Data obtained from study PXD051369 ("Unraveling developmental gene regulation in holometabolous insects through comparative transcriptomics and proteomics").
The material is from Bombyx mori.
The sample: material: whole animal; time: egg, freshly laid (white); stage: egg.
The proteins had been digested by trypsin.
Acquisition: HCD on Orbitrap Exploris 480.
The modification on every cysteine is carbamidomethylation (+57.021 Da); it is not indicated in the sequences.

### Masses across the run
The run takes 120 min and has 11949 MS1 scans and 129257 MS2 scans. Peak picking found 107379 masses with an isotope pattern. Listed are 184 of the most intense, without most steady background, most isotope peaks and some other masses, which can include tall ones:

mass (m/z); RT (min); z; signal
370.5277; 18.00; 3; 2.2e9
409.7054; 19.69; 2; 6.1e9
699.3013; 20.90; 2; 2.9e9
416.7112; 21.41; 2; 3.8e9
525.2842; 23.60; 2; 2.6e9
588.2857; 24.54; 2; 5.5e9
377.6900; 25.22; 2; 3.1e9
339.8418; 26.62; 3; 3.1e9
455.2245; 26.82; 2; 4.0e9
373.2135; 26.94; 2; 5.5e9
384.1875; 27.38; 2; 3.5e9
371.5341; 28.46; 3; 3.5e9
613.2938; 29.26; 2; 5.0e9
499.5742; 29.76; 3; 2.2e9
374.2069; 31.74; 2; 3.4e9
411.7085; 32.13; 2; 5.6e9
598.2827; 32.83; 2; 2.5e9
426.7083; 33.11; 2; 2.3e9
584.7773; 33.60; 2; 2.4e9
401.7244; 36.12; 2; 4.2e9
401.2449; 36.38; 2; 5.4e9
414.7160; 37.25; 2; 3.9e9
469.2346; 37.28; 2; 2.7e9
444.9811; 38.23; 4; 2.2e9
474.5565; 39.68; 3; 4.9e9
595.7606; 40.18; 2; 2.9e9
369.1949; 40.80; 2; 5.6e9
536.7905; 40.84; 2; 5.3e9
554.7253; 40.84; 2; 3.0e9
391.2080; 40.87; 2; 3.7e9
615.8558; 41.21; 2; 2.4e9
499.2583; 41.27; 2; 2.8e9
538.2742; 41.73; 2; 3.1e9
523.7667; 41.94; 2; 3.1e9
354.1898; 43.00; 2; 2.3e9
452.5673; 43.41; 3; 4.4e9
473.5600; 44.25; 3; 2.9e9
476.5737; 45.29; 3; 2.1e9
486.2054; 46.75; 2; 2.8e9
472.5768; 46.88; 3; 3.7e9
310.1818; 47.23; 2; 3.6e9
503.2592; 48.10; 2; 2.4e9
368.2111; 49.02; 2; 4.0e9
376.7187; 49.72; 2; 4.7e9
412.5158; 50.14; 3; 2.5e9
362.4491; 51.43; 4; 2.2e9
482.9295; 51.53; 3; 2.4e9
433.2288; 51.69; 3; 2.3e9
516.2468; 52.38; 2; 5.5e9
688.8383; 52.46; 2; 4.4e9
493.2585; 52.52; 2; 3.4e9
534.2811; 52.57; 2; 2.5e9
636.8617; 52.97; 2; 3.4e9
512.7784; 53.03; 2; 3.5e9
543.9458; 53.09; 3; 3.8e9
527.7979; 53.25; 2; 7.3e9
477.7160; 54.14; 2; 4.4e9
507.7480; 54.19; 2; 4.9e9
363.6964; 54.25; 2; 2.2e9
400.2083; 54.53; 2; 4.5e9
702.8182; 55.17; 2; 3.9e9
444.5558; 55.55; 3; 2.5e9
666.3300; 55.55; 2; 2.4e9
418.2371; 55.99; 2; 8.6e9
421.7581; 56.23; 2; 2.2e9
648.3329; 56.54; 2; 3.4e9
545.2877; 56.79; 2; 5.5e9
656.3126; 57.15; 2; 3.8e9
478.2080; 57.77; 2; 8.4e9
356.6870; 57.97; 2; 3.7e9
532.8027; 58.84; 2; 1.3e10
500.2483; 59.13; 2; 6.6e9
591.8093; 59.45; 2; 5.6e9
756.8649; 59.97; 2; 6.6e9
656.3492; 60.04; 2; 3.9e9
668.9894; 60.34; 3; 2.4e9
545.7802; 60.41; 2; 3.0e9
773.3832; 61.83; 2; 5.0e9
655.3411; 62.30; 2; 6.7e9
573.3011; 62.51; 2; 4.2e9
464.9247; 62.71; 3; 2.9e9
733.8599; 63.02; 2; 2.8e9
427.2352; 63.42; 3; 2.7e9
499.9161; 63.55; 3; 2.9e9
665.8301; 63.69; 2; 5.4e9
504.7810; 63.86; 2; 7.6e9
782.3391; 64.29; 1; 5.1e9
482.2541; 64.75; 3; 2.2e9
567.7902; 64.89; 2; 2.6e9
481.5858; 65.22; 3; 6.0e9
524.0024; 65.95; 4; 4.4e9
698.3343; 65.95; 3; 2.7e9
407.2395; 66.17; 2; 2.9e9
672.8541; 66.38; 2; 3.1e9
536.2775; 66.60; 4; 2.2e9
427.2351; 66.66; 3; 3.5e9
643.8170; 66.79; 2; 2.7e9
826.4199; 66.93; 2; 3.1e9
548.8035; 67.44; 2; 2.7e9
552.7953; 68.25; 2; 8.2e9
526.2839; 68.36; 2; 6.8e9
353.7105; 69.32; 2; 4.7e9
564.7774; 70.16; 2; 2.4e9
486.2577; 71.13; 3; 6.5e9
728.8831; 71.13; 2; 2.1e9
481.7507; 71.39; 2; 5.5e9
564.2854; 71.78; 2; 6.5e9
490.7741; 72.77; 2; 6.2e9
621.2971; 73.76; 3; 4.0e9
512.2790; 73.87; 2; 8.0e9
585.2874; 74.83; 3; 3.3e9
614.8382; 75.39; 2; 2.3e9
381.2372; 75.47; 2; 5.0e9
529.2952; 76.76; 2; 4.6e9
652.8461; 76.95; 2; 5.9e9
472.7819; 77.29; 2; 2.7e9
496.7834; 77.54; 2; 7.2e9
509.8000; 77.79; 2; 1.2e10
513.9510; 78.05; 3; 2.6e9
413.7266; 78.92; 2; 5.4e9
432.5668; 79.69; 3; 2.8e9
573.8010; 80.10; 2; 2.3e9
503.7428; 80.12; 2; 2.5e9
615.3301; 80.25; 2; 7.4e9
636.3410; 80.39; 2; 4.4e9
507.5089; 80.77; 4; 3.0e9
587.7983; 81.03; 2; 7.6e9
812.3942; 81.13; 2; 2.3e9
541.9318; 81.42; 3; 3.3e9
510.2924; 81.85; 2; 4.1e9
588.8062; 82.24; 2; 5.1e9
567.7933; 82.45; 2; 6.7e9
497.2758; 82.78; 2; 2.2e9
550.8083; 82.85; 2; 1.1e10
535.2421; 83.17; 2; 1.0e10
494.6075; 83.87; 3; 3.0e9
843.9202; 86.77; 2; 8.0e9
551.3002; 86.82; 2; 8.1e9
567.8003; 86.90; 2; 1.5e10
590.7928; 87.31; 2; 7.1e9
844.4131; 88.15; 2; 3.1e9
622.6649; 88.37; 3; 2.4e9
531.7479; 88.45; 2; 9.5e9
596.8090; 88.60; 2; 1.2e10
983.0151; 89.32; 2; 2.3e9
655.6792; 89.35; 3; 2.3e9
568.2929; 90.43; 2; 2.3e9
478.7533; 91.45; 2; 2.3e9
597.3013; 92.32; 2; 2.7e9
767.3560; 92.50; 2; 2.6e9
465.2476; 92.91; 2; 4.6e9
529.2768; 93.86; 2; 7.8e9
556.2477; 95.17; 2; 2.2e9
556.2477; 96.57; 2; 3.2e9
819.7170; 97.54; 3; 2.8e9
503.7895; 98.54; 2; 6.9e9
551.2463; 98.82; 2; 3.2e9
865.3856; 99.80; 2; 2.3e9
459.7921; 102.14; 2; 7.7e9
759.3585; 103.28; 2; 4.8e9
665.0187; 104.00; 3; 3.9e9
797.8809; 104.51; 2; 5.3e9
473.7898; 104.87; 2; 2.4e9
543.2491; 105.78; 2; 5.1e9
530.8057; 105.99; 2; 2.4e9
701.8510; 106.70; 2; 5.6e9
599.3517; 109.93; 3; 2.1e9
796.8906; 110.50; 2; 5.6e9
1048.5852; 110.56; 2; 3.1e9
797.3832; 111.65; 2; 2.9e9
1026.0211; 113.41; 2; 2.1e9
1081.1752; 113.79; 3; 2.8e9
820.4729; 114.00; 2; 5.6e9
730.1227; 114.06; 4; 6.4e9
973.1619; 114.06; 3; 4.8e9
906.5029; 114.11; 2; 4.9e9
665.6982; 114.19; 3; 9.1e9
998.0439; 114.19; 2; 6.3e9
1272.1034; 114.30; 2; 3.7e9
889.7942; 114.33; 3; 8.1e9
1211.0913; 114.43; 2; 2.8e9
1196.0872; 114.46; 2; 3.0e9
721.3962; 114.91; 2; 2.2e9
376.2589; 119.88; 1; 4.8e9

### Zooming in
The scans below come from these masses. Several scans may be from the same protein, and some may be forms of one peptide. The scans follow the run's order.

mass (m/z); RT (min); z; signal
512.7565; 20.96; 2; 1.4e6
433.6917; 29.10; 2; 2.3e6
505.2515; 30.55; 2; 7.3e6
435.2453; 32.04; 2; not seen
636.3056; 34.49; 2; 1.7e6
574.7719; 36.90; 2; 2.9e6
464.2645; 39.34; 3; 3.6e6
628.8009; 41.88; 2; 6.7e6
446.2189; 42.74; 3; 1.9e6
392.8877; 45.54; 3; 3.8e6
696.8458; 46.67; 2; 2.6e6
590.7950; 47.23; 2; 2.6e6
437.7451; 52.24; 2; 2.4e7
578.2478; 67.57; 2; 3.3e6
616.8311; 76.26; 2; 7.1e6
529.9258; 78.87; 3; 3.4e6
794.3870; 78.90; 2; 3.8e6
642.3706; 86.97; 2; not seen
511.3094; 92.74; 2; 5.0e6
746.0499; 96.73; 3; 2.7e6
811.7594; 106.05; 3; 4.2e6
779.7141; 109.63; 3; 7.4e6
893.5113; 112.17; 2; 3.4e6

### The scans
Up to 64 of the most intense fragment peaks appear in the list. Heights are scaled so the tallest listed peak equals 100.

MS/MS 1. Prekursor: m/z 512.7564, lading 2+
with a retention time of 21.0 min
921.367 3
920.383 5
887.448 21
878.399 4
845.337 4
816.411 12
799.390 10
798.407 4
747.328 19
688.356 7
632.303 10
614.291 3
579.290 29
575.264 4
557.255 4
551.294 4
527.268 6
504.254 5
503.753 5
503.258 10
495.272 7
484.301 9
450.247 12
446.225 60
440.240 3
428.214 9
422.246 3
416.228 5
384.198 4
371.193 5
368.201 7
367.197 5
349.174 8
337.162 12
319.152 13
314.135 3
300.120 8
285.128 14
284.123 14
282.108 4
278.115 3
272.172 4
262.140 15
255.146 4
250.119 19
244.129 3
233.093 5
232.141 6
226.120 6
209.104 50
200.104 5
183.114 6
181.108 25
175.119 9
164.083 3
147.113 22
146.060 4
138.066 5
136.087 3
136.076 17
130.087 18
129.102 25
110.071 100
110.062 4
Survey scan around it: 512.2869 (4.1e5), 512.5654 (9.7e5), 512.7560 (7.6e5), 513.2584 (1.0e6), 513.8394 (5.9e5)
Leading candidate: HAQLEPSDK (prob. 99%)
Fragment matches: 147.11 y1, 262.14 y2, 349.17 y3, 446.23 y4, 575.26 y5, 688.36 y6, 816.41 y7, 887.45 y8, 209.10 b2, 337.16 b3, 450.25 b4, 579.29 b5, 878.40 b8, 129.10 y1-H2O, 130.09 y1-NH3, 244.13 y2-H2O, 428.21 y4-H2O, 557.26 y5-H2O, 798.41 y7-H2O, 799.39 y7-NH3, 319.15 b3-H2O, 181.11 a2, 551.29 a5, 503.75 precursor-H2O²⁺, 200.10 int(AQ), 282.11 int(PSD-H2O), 300.12 int(PSD), 314.14 int(EPS), 371.19 int(QLE), 110.07 immonium H, 504.25 precursor-H2O²⁺+i
Probably co-isolated: NYDESGSPR (2+), giving 175.12 y1, 272.17 y2, 278.12 b2, 416.23 y4, 503.26 y5, 632.30 y6, 747.33 y7

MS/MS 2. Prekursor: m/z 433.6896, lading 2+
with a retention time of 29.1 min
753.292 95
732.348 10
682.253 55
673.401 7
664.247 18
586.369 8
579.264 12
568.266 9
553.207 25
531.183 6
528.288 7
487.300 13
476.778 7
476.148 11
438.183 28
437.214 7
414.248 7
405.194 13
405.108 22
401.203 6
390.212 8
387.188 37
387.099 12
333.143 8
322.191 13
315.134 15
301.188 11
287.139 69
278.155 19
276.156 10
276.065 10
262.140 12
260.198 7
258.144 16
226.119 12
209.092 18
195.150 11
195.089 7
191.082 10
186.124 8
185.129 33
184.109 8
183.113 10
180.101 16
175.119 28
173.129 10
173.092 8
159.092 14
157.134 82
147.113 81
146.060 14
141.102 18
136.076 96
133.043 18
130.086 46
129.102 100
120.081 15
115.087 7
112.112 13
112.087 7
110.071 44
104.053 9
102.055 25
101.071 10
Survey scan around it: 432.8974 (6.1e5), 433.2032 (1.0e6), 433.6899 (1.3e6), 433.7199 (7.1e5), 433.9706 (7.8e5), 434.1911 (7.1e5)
Leading candidate: LAEDCMK (prob. 99%)
Fragment matches: 147.11 y1, 278.16 y2, 438.18 y3, 553.21 y4, 682.25 y5, 753.29 y6, 185.13 b2, 129.10 y1-H2O, 130.09 y1-NH3, 664.25 y5-H2O, 157.13 a2, 387.10 int(EDC-H2O), 405.11 int(EDC), 476.15 int(AEDC), 102.06 immonium E, 104.05 immonium M, 133.04 immonium C(cam)

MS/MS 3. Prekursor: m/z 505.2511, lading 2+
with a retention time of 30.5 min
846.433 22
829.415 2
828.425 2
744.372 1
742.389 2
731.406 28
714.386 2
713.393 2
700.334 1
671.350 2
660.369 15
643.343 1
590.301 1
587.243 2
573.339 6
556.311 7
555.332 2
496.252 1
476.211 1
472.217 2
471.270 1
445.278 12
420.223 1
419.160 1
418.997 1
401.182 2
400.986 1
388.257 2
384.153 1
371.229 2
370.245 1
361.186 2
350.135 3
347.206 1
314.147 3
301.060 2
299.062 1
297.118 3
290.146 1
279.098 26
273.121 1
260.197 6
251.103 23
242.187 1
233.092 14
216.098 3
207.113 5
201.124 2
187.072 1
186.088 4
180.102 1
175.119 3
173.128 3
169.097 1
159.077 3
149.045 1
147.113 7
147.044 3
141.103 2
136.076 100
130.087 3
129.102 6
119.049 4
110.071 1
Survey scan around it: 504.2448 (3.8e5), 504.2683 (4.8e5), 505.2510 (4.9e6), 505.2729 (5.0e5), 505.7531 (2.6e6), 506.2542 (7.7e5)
Leading candidate: YDASQGQLK (prob. 99%)
Fragment matches: 147.11 y1, 260.20 y2, 388.26 y3, 445.28 y4, 573.34 y5, 660.37 y6, 731.41 y7, 846.43 y8, 279.10 b2, 350.14 b3, 129.10 y1-H2O, 130.09 y1-NH3, 242.19 y2-H2O, 370.25 y3-H2O, 371.23 y3-NH3, 556.31 y5-NH3, 643.34 y6-NH3, 713.39 y7-H2O, 714.39 y7-NH3, 828.43 y8-H2O, 419.16 b4-H2O, 251.10 a2, 159.08 int(AS), 186.09 int(QG), 187.07 int(DA), 216.10 int(SQ), 273.12 int(SQG), 314.15 int(QGQ), 136.08 immonium Y

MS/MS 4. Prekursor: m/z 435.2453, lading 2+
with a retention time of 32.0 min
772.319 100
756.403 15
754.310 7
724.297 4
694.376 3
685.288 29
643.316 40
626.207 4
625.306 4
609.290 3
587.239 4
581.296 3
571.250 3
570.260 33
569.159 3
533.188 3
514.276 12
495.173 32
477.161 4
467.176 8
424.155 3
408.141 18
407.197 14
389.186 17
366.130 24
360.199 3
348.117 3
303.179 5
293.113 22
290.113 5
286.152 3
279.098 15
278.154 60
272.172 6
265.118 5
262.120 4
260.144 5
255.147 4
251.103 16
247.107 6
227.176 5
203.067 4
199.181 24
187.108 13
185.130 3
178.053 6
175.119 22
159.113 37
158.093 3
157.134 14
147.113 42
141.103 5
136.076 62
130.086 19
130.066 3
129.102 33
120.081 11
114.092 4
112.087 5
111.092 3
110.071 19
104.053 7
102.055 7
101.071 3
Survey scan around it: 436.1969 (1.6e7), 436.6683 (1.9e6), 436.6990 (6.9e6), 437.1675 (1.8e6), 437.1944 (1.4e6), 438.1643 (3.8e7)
Leading candidate: LLEQNPR (prob. 98%)
Fragment matches: 175.12 y1, 272.17 y2, 514.28 y4, 643.32 y5, 756.40 y6, 227.18 b2, 158.09 y1-NH3, 255.15 y2-NH3, 625.31 y5-H2O, 581.30 b5-NH3, 199.18 a2, 101.07 immonium Q, 102.06 immonium E, 112.09 immonium R-NH3
Probably co-isolated: VSDYEMK (2+), giving 147.11 y1, 187.11 b2, 278.15 y2, 407.20 y3, 570.26 y4, 685.29 y5, 772.32 y6

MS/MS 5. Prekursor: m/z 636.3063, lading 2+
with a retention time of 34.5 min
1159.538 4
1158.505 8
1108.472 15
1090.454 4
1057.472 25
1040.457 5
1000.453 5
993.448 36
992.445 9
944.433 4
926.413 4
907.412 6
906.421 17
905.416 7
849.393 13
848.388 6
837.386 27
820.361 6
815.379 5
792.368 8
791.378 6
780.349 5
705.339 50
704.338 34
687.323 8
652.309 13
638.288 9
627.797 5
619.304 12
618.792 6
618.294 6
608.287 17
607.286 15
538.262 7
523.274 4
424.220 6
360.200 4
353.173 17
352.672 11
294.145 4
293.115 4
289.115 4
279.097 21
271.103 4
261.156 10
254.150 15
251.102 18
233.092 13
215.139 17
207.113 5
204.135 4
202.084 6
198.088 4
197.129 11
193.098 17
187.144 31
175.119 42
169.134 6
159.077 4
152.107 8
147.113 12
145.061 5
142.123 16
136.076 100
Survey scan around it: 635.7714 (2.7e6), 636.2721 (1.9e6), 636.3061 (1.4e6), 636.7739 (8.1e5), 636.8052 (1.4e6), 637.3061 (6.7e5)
Leading candidate: LTGYGQNNYNK (prob. 99%)
Fragment matches: 147.11 y1, 261.16 y2, 424.22 y3, 538.26 y4, 652.31 y5, 837.39 y7, 1000.45 y8, 1057.47 y9, 1158.51 y10, 215.14 b2, 848.39 b8, 820.36 y7-NH3, 1040.46 y9-NH3, 197.13 b2-H2O, 254.15 b3-H2O, 993.45 b9-H2O, 1108.47 b10-NH3, 187.14 a2, 627.80 precursor-NH3²⁺, 159.08 int(TG), 136.08 immonium Y
Probably co-isolated: YDSGGSPPGYDR (2+), giving 175.12 y1, 279.10 b2, 607.29 y5, 704.34 y6, 905.42 y9, 992.45 y10

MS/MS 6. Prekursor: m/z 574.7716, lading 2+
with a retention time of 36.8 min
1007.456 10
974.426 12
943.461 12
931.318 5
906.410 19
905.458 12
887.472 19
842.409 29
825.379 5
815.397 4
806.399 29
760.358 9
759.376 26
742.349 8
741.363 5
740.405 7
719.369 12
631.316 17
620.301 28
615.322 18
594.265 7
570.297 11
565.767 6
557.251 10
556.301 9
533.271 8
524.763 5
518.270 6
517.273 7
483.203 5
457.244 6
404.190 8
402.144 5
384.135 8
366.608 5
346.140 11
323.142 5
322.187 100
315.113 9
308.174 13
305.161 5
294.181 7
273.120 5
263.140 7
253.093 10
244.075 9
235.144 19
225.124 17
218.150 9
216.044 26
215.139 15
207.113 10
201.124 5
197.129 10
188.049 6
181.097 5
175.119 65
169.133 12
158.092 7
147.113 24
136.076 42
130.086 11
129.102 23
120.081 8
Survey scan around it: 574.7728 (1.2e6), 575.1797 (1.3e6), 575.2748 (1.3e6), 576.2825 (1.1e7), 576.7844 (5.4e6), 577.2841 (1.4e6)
Leading candidate: [Acetyl]-VTM[Oxidation]QNLNDR (prob. 90%)
Fragment matches: 175.12 y1, 404.19 y3, 517.27 y4, 631.32 y5, 759.38 y6, 906.41 y7, 1007.46 y8, 974.43 b8, 158.09 y1-NH3, 273.12 y2-NH3, 741.36 y6-H2O, 742.35 y6-NH3, 842.41 y7-CH4SO, 943.46 y8-CH4SO, 225.12 b2-H2O, 215.14 a2, 565.77 precursor-H2O²⁺

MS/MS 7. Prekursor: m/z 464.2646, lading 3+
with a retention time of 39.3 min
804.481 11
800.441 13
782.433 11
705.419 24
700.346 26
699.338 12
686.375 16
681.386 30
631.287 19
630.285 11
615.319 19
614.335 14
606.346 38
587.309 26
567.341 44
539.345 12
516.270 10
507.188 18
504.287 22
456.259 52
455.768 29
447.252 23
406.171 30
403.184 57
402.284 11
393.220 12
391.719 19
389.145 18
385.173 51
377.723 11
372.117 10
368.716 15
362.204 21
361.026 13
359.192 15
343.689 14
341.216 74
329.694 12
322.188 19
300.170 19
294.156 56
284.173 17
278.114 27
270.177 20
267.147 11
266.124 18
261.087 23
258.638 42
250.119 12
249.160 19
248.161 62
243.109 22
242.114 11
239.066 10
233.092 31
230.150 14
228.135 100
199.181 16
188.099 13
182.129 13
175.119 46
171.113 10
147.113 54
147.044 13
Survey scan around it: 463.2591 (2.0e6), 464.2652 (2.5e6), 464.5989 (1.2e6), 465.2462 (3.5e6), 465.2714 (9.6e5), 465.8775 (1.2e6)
Leading candidate: HQHIAVVSTAVTK (prob. 99%)
Fragment matches: 147.11 y1, 248.16 y2, 606.35 y6, 705.42 y7, 804.48 y8, 266.12 b2, 403.18 b3, 516.27 b4, 258.64 b4²⁺, 587.31 b5, 294.16 b5²⁺, 686.38 b6, 343.69 b6²⁺, 230.15 y2-H2O, 385.17 b3-H2O, 322.19 int(HIA), 359.19 int(VSTA)

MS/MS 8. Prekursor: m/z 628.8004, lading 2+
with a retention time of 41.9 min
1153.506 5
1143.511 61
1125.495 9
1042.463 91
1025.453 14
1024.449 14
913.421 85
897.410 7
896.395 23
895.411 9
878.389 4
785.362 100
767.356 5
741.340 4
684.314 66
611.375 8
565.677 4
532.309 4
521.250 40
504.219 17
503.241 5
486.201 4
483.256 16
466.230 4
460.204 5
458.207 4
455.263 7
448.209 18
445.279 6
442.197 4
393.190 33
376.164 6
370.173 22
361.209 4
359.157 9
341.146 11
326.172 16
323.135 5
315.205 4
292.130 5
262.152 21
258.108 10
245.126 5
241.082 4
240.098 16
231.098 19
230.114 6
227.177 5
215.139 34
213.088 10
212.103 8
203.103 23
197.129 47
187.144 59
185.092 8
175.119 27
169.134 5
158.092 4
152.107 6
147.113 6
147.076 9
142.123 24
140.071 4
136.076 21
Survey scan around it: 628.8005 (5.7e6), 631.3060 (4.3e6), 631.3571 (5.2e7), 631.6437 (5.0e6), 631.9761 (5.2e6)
Leading candidate: ITEQTYQMSR (prob. 99%)
Fragment matches: 175.12 y1, 262.15 y2, 393.19 y3, 521.25 y4, 684.31 y5, 785.36 y6, 913.42 y7, 1042.46 y8, 1143.51 y9, 215.14 b2, 158.09 y1-NH3, 245.13 y2-NH3, 376.16 y3-NH3, 503.24 y4-H2O, 504.22 y4-NH3, 767.36 y6-H2O, 895.41 y7-H2O, 896.40 y7-NH3, 448.21 y7-H2O²⁺, 1024.45 y8-H2O, 1125.50 y9-H2O, 197.13 b2-H2O, 326.17 b3-H2O, 187.14 a2, 203.10 int(TE-CO), 212.10 int(QT-H2O), 213.09 int(TE-H2O), 230.11 int(QT), 231.10 int(TE), 240.10 int(EQ-H2O), 258.11 int(EQ), 292.13 int(YQ), 341.15 int(TEQ-H2O), 359.16 int(TEQ), 460.20 int(TEQT), 136.08 immonium Y, 1025.45 y8-H2O+i

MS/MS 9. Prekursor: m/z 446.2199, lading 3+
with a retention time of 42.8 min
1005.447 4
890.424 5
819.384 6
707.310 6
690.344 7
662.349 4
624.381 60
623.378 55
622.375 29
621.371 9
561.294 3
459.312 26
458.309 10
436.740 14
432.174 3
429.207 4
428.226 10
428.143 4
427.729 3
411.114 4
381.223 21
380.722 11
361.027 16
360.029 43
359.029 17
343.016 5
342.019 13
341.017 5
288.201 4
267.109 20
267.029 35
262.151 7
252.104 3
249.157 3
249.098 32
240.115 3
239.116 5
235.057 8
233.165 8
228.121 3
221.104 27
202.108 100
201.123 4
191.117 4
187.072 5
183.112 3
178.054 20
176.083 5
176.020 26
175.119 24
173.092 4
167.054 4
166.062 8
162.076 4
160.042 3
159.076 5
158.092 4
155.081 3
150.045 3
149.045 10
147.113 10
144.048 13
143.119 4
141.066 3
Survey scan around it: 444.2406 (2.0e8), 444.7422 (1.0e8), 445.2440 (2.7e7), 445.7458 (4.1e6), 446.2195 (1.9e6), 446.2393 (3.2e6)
Leading candidate: LFADAEEEEKR (prob. 90%)
Fragment matches: 175.12 y1, 561.29 y4, 690.34 y5, 819.38 y6, 890.42 y7, 1005.45 y8, 158.09 y1-NH3, 233.17 a2

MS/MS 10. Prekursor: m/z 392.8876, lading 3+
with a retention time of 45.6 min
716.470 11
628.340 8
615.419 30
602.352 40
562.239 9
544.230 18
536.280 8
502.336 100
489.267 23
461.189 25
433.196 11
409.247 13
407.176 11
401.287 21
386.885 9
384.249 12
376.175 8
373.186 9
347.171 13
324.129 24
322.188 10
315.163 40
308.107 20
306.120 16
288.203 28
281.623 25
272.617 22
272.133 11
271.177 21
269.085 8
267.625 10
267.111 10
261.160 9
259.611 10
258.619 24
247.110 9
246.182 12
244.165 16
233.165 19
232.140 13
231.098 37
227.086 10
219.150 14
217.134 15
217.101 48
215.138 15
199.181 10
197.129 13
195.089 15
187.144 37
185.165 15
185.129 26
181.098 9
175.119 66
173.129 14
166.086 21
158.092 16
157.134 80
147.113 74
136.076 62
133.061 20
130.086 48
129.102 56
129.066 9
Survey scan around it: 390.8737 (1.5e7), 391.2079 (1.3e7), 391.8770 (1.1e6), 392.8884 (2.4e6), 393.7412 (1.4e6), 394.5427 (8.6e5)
Leading candidate: HGEHTITILR (prob. 99%)
Fragment matches: 175.12 y1, 288.20 y2, 401.29 y3, 502.34 y4, 615.42 y5, 716.47 y6, 195.09 b2, 324.13 b3, 461.19 b4, 231.10 b4²⁺, 562.24 b5, 281.62 b5²⁺, 158.09 y1-NH3, 271.18 y2-NH3, 306.12 b3-H2O, 544.23 b5-H2O, 272.62 b5-H2O²⁺, 433.20 a4, 386.89 precursor-H2O³⁺

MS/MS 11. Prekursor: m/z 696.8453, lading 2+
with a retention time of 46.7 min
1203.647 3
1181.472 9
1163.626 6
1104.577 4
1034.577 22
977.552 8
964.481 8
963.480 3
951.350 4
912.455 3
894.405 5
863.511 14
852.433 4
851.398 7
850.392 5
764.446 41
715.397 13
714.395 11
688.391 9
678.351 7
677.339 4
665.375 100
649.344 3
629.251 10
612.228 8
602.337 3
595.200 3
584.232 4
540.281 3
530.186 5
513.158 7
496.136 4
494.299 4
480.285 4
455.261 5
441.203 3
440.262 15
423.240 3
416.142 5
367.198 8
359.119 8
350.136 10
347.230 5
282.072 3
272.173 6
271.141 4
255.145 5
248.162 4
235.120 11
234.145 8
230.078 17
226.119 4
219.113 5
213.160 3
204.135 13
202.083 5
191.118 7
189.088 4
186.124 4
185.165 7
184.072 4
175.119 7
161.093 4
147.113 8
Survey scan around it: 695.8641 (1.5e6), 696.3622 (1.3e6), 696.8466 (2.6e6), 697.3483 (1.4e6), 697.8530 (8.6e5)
Leading candidate: NDEGNVVPQPAPR (prob. 99%)
Fragment matches: 175.12 y1, 272.17 y2, 440.26 y4, 665.38 y6, 764.45 y7, 863.51 y8, 977.55 y9, 1034.58 y10, 1163.63 y11, 230.08 b2, 359.12 b3, 416.14 b4, 530.19 b5, 629.25 b6, 255.15 y2-NH3, 423.24 y4-NH3, 513.16 b5-NH3, 612.23 b6-NH3, 202.08 a2, 226.12 int(PQ), 271.14 int(GNV)

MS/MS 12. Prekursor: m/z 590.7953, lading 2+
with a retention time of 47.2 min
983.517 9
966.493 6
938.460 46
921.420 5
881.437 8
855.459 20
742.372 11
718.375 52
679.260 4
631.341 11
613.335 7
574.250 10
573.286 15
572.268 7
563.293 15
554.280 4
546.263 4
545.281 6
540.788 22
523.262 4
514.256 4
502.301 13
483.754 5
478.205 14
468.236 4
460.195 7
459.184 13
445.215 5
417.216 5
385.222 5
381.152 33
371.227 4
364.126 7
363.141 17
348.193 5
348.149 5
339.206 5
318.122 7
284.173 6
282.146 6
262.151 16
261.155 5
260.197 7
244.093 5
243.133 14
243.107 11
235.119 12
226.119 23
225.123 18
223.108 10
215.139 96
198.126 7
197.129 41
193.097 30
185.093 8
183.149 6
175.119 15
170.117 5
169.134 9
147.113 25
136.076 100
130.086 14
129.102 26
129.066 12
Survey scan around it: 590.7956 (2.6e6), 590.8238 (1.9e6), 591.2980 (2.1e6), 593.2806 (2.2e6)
Leading candidate: EIGYSENQIK (prob. 99%)
Fragment matches: 147.11 y1, 260.20 y2, 502.30 y4, 631.34 y5, 718.38 y6, 881.44 y7, 938.46 y8, 243.13 b2, 129.10 y1-H2O, 130.09 y1-NH3, 371.23 y3-NH3, 613.34 y5-H2O, 225.12 b2-H2O, 282.15 b3-H2O, 215.14 a2, 243.11 int(NQ), 244.09 int(EN), 459.18 int(SENQ), 136.08 immonium Y

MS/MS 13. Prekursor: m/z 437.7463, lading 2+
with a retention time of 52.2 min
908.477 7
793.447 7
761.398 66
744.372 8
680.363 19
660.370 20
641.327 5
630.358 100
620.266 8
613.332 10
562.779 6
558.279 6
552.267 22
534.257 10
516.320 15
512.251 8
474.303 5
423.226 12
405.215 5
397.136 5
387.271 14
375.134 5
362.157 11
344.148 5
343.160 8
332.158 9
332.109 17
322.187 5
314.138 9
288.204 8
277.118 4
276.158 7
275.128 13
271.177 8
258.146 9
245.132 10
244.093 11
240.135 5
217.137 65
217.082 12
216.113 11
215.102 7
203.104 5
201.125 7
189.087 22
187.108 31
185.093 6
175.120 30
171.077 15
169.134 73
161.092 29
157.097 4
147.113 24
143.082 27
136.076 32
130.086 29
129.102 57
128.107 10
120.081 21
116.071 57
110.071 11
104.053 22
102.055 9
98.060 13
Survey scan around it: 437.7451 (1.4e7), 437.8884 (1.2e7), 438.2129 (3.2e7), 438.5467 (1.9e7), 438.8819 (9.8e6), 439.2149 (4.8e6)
Leading candidate: IMNEVIR (prob. 99%)
Fragment matches: 175.12 y1, 288.20 y2, 387.27 y3, 516.32 y4, 630.36 y5, 761.40 y6, 245.13 b2, 271.18 y2-NH3, 613.33 y5-NH3, 744.37 y6-NH3, 217.14 a2, 343.16 int(NEV), 375.13 int(MNE), 102.06 immonium E, 104.05 immonium M
Probably co-isolated: STTDDLKEFEK (3+), giving 147.11 y1, 189.09 b2, 276.16 y2, 423.23 y3, 552.27 y4, 680.36 y5, 793.45 y6, 908.48 y7

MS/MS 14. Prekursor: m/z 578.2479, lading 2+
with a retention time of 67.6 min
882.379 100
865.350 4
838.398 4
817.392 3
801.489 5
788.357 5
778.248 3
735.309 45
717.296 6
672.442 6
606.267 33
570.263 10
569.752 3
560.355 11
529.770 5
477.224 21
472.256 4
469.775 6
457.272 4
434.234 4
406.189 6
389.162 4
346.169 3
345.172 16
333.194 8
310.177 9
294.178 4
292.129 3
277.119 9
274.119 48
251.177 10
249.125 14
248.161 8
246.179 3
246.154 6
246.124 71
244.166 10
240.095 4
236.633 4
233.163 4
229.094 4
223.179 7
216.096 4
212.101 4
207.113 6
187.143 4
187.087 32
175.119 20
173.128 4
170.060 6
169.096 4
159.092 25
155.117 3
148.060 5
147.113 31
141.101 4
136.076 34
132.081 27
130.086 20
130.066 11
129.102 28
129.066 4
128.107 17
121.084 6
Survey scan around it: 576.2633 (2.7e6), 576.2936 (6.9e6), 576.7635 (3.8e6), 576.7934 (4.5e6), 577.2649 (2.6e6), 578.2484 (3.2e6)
Leading candidate: SWFEEACAR (prob. 99%)
Fragment matches: 175.12 y1, 246.15 y2, 406.19 y3, 477.22 y4, 606.27 y5, 735.31 y6, 882.38 y7, 274.12 b2, 389.16 y3-NH3, 717.30 y6-H2O, 865.35 y7-NH3, 246.12 a2, 249.13 int(FE-CO), 277.12 int(FE), 159.09 immonium W

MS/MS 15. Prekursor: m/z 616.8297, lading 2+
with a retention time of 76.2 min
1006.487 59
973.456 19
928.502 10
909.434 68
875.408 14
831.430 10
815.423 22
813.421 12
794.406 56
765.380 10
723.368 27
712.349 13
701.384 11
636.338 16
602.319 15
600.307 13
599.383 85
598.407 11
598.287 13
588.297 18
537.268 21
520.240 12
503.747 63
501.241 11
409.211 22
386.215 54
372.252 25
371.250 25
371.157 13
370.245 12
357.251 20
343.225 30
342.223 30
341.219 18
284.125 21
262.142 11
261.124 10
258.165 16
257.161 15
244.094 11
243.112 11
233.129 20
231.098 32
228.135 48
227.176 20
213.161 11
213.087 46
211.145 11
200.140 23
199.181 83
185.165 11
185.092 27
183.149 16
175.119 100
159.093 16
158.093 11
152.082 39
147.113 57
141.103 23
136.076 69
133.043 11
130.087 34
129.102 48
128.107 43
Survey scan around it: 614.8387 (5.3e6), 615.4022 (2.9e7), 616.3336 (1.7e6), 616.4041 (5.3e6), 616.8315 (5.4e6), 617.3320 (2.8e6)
Leading candidate: LLPDASVQFDK (prob. 99%)
Fragment matches: 147.11 y1, 262.14 y2, 409.21 y3, 537.27 y4, 636.34 y5, 723.37 y6, 794.41 y7, 909.43 y8, 1006.49 y9, 503.75 y9²⁺, 227.18 b2, 129.10 y1-H2O, 130.09 y1-NH3, 520.24 y4-NH3, 199.18 a2, 284.13 int(PDA), 371.16 int(PDAS), 598.29 int(PDASVQ)

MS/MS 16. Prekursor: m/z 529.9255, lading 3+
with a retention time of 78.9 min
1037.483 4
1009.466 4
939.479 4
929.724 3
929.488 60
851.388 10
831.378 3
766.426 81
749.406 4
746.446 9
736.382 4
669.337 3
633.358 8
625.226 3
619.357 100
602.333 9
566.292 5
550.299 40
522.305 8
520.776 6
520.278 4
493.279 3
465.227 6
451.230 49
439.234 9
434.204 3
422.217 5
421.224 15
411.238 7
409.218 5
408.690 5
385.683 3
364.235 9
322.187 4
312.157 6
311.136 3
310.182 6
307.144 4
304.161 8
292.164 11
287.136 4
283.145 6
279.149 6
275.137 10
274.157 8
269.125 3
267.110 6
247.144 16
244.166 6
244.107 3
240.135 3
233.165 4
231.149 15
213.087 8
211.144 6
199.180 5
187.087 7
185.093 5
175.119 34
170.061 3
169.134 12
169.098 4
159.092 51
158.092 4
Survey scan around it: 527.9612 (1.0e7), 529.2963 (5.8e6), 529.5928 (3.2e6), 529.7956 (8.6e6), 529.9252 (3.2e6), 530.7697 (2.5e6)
Leading candidate: LLHEGEDGWVFER with an M+1 precursor (prob. 99%)
Fragment matches: 175.12 y1, 304.16 y2, 451.23 y3, 736.38 y5, 364.24 b3, 493.28 b4, 247.14 b4²⁺, 550.30 b5, 851.39 b8, 1037.48 b9, 158.09 y1-NH3, 287.14 y2-NH3, 434.20 y3-NH3, 199.18 a2, 522.31 a5, 159.09 immonium W

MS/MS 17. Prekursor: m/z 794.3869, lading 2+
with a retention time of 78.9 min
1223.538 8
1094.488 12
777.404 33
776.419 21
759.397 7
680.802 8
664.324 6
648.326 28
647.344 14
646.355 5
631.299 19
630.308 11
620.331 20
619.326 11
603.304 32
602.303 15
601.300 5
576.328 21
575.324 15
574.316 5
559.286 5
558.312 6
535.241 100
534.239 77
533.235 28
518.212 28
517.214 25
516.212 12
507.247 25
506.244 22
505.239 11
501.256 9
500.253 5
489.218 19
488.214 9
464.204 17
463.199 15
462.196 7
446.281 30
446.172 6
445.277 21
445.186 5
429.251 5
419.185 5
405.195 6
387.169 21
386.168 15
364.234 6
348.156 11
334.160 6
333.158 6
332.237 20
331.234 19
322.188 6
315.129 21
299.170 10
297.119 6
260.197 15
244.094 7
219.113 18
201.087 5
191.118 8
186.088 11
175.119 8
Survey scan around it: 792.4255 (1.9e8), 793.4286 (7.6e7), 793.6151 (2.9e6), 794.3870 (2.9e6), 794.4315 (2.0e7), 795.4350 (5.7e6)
Leading candidate: LLHEGEDGWVFER with an M+1 precursor (prob. 75%); other (prob. 25%)
Fragment matches: 175.12 y1, 1094.49 y9, 1223.54 y10, 680.80 y11²⁺, 364.23 b3

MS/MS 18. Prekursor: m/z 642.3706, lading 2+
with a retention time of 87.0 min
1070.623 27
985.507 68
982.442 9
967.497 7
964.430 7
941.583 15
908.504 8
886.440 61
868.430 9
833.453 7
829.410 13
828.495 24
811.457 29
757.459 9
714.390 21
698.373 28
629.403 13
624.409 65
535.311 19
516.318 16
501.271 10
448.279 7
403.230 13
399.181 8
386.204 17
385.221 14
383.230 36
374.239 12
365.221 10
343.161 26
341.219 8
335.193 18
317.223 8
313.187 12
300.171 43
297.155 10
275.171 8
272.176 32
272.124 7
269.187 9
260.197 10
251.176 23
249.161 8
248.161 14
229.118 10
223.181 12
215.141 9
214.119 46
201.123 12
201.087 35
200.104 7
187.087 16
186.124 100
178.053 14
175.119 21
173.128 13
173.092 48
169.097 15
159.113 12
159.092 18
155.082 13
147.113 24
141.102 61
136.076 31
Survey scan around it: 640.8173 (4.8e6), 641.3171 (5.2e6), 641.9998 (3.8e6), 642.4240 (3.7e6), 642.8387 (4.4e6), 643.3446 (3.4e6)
Leading candidate: NVELAQLIQQK (prob. 99%)
Fragment matches: 147.11 y1, 275.17 y2, 403.23 y3, 516.32 y4, 629.40 y5, 757.46 y6, 828.50 y7, 941.58 y8, 1070.62 y9, 214.12 b2, 343.16 b3, 385.22 y3-H2O, 386.20 y3-NH3, 186.12 a2, 313.19 int(LAQ)

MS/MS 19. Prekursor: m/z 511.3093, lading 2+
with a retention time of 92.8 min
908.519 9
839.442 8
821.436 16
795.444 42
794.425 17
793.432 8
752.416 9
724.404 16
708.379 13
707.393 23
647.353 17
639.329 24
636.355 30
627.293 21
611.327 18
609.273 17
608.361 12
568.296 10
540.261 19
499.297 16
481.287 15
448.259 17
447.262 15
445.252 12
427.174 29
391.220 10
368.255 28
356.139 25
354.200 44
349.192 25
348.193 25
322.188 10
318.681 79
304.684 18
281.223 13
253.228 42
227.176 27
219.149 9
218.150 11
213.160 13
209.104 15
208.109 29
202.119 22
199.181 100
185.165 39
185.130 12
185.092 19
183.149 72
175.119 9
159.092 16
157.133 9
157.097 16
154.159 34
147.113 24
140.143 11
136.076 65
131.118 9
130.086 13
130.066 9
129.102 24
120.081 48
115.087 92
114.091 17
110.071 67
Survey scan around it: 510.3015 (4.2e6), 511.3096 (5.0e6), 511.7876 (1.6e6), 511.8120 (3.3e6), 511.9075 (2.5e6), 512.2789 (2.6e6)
Leading candidate: IIALYVMAK (prob. 99%)
Fragment matches: 147.11 y1, 218.15 y2, 349.19 y3, 448.26 y4, 611.33 y5, 724.40 y6, 795.44 y7, 227.18 b2, 129.10 y1-H2O, 130.09 y1-NH3, 199.18 a2, 348.19 int(ALY), 447.26 int(ALYV), 136.08 immonium Y

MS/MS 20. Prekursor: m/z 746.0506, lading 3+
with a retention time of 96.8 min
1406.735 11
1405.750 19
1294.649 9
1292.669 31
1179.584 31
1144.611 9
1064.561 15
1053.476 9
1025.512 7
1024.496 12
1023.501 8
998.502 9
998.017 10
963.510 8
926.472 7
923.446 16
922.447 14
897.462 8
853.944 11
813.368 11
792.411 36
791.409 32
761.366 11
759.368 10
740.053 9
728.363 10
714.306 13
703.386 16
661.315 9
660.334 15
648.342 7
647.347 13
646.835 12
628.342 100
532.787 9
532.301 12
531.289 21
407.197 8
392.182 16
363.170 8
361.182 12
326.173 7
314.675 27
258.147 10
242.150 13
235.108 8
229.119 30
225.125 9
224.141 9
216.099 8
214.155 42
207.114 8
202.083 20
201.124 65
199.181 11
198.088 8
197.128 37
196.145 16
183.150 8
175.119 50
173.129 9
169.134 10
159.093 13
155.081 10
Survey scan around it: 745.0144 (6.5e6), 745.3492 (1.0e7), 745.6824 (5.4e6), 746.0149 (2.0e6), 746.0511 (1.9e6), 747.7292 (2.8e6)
Leading candidate: QLSNSSDVLLDTFRPGVMEK (prob. 99%)
Fragment matches: 407.20 y3, 660.33 y6, 963.51 y8, 1064.56 y9, 532.79 y9²⁺, 1179.58 y10, 1292.67 y11, 646.84 y11²⁺, 1405.75 y12, 703.39 y12²⁺, 853.94 y15²⁺, 897.46 y16²⁺, 242.15 b2, 258.15 y2-H2O, 224.14 b2-H2O, 225.13 b2-NH3, 714.31 b7-H2O, 813.37 b8-H2O, 926.47 b9-H2O, 214.16 a2, 740.05 precursor-H2O³⁺
Probably co-isolated: DLYANTVMSGGTTMYPGIADR (3+), giving 175.12 y1, 229.12 b2, 361.18 y3, 392.18 b3, 531.29 y5, 628.34 y6, 791.41 y7, 922.45 y8, 1023.50 y9

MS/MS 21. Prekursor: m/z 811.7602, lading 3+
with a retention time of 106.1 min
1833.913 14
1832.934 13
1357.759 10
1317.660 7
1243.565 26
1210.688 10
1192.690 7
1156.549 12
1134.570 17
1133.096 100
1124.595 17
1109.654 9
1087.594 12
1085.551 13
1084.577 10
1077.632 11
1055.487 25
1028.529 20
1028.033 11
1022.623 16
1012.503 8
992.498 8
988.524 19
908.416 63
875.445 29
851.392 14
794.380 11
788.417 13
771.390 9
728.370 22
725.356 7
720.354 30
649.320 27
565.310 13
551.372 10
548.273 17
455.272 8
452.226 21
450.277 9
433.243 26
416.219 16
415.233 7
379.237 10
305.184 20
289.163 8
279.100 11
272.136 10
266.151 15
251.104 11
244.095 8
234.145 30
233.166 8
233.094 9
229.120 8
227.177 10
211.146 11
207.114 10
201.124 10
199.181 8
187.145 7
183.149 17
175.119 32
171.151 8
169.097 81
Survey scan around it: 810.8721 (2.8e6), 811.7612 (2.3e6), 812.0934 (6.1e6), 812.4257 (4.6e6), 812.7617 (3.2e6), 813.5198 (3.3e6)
Leading candidate: APPLALRPNFISTFGMATDQASK (prob. 99%)
Fragment matches: 234.15 y2, 305.18 y3, 433.24 y4, 548.27 y5, 649.32 y6, 720.35 y7, 851.39 y8, 908.42 y9, 1055.49 y10, 1156.55 y11, 1243.57 y12, 992.50 y18²⁺, 1028.03 y19²⁺, 1084.58 y20²⁺, 1133.10 y21²⁺, 169.10 b2, 266.15 b3, 379.24 b4, 450.28 b5, 1077.63 b10, 415.23 y4-H2O, 416.22 y4-NH3, 1124.60 y21-NH3²⁺, 183.15 int(PL-CO), 201.12 int(IS), 211.15 int(PL), 244.10 int(DQ), 551.37 int(PLALR), 1028.53 y19²⁺+i

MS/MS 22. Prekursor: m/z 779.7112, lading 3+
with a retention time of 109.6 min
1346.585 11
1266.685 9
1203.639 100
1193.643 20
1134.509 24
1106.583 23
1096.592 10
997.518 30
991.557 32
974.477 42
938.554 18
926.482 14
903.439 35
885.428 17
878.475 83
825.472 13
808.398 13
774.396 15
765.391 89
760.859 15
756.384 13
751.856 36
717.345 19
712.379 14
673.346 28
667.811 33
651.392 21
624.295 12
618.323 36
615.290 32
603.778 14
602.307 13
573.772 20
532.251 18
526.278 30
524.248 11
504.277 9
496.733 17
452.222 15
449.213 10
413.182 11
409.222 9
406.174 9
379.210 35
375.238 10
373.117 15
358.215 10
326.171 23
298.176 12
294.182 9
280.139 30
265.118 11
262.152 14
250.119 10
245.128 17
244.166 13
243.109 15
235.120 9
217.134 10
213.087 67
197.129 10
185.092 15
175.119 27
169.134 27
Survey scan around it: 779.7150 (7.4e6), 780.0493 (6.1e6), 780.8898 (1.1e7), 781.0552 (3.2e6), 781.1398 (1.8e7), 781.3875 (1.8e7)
Leading candidate: AAHVFFTEACPDILFNELSR (prob. 90%)
Fragment matches: 175.12 y1, 262.15 y2, 375.24 y3, 504.28 y4, 618.32 y5, 765.39 y6, 878.48 y7, 991.56 y8, 1106.58 y9, 1203.64 y10, 280.14 b3, 379.21 b4, 526.28 b5, 673.35 b6, 774.40 b7, 903.44 b8, 452.22 b8²⁺, 974.48 b9, 1134.51 b10, 1346.59 b12, 245.13 y2-NH3, 756.38 b7-H2O, 885.43 b8-H2O, 185.09 int(PD-CO), 213.09 int(PD), 326.17 int(PDI), 373.12 int(CPD)

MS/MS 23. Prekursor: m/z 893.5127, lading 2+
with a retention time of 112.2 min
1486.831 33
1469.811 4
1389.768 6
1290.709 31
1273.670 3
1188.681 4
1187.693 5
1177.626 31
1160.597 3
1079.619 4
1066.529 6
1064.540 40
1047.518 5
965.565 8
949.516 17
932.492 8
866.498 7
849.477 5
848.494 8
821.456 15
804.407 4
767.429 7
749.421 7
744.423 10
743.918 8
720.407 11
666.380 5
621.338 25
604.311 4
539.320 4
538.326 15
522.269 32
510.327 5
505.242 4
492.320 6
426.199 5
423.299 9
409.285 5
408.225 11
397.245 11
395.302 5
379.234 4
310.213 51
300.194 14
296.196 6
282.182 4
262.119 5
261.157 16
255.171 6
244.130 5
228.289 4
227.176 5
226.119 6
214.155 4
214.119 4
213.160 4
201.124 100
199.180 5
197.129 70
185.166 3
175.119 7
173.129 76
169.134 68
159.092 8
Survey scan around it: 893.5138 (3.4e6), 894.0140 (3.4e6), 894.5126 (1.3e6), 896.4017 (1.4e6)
Leading candidate: SIVPVLLDQTVVNFNK (prob. 99%)
Fragment matches: 261.16 y2, 408.23 y3, 522.27 y4, 621.34 y5, 720.41 y6, 821.46 y7, 949.52 y8, 1064.54 y9, 1177.63 y10, 1290.71 y11, 1389.77 y12, 1486.83 y13, 743.92 y13²⁺, 201.12 b2, 300.19 b3, 397.25 b4, 965.57 b9, 244.13 y2-NH3, 505.24 y4-NH3, 604.31 y5-NH3, 932.49 y8-NH3, 1047.52 y9-NH3, 1160.60 y10-NH3, 1469.81 y13-NH3, 282.18 b3-H2O, 379.23 b4-H2O, 173.13 a2, 169.13 int(VP-CO), 185.17 int(IV-CO), 197.13 int(VP), 199.18 int(LL-CO), 213.16 int(IV), 214.12 int(VN), 227.18 int(LL), 262.12 int(NF), 296.20 int(VPV), 310.21 int(IVP), 409.29 int(IVPV), 423.30 int(PVLL), 538.33 int(PVLLD), 666.38 int(PVLLDQ), 744.42 y13²⁺+i

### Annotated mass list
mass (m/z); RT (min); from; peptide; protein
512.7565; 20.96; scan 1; HAQLEPSDK; Protein ROP (A0A8R1WI77)
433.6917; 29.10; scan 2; LAEDCMK; Protein ROP (A0A8R1WI77)
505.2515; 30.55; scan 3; YDASQGQLK; Protein ROP (A0A8R1WI77)
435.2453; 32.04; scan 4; LLEQNPR; Alpha-methylacyl-CoA racemase (A0A8R2AKG7)
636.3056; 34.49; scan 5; LTGYGQNNYNK; Alpha-methylacyl-CoA racemase (A0A8R2AKG7)
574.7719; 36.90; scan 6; [Acetyl]-VTM[Oxidation]QNLNDR; KRT10 of Homo sapiens (or a close relative), a contaminant
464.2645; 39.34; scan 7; HQHIAVVSTAVTK; Protein ROP (A0A8R1WI77)
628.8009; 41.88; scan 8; ITEQTYQMSR; Protein ROP (A0A8R1WI77)
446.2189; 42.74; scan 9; LFADAEEEEKR; Vesicle-fusing ATPase (A0A8R2R957)
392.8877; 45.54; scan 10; HGEHTITILR; Alpha-methylacyl-CoA racemase (A0A8R2AKG7)
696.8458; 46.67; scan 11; NDEGNVVPQPAPR; Alpha-methylacyl-CoA racemase (A0A8R2AKG7)
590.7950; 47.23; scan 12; EIGYSENQIK; Alpha-methylacyl-CoA racemase (A0A8R2AKG7)
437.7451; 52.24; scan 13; IMNEVIR; Protein ROP (A0A8R1WI77)
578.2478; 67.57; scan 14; SWFEEACAR; PNPO
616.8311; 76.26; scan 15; LLPDASVQFDK; Vesicle-fusing ATPase (A0A8R2R957)
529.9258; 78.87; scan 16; LLHEGEDGWVFER with an M+1 precursor; PNPO
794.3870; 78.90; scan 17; LLHEGEDGWVFER with an M+1 precursor (uncertain); PNPO, if the peptide is right
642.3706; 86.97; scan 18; NVELAQLIQQK; Protein ROP (A0A8R1WI77)
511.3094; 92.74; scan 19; IIALYVMAK; Protein ROP (A0A8R1WI77)
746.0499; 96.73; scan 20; QLSNSSDVLLDTFRPGVMEK; Alpha-methylacyl-CoA racemase (A0A8R2AKG7)
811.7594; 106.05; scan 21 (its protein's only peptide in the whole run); APPLALRPNFISTFGMATDQASK; Ragulator complex protein LAMTOR3 homolog (A0A8R1WFP4) (rests on one peptide)
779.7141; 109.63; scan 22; AAHVFFTEACPDILFNELSR; Protein ROP (A0A8R1WI77)
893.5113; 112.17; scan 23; SIVPVLLDQTVVNFNK; Protein ROP (A0A8R1WI77)

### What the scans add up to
- Scans 1, 2, 3, 7, 8, 13, 18, 19, 22 and 23: 10 peptides of Protein ROP (A0A8R1WI77). These scans cover residues 11-17, 104-123, 201-211, 269-277, 293-305, 350-356, 389-404, 407-415, 429-437 and 468-477 of its 587 residues.
- Scans 4, 5, 10, 11, 12 and 20: 6 peptides of Alpha-methylacyl-CoA racemase (A0A8R2AKG7). These scans cover residues 67-86, 94-100, 106-116, 314-326 and 343-362 of its 378 residues.
- Scans 9 and 15: 2 peptides of Vesicle-fusing ATPase (A0A8R2R957). These scans cover residues 177-187 and 305-315 of its 746 residues.
- Scans 14 and 16: 2 peptides of Pyridoxine/pyridoxamine 5'-phosphate oxidase (PNPO, Q1PCB0). These scans cover residues 59-67 and 242-254 of its 257 residues. Scan 17 may belong here too.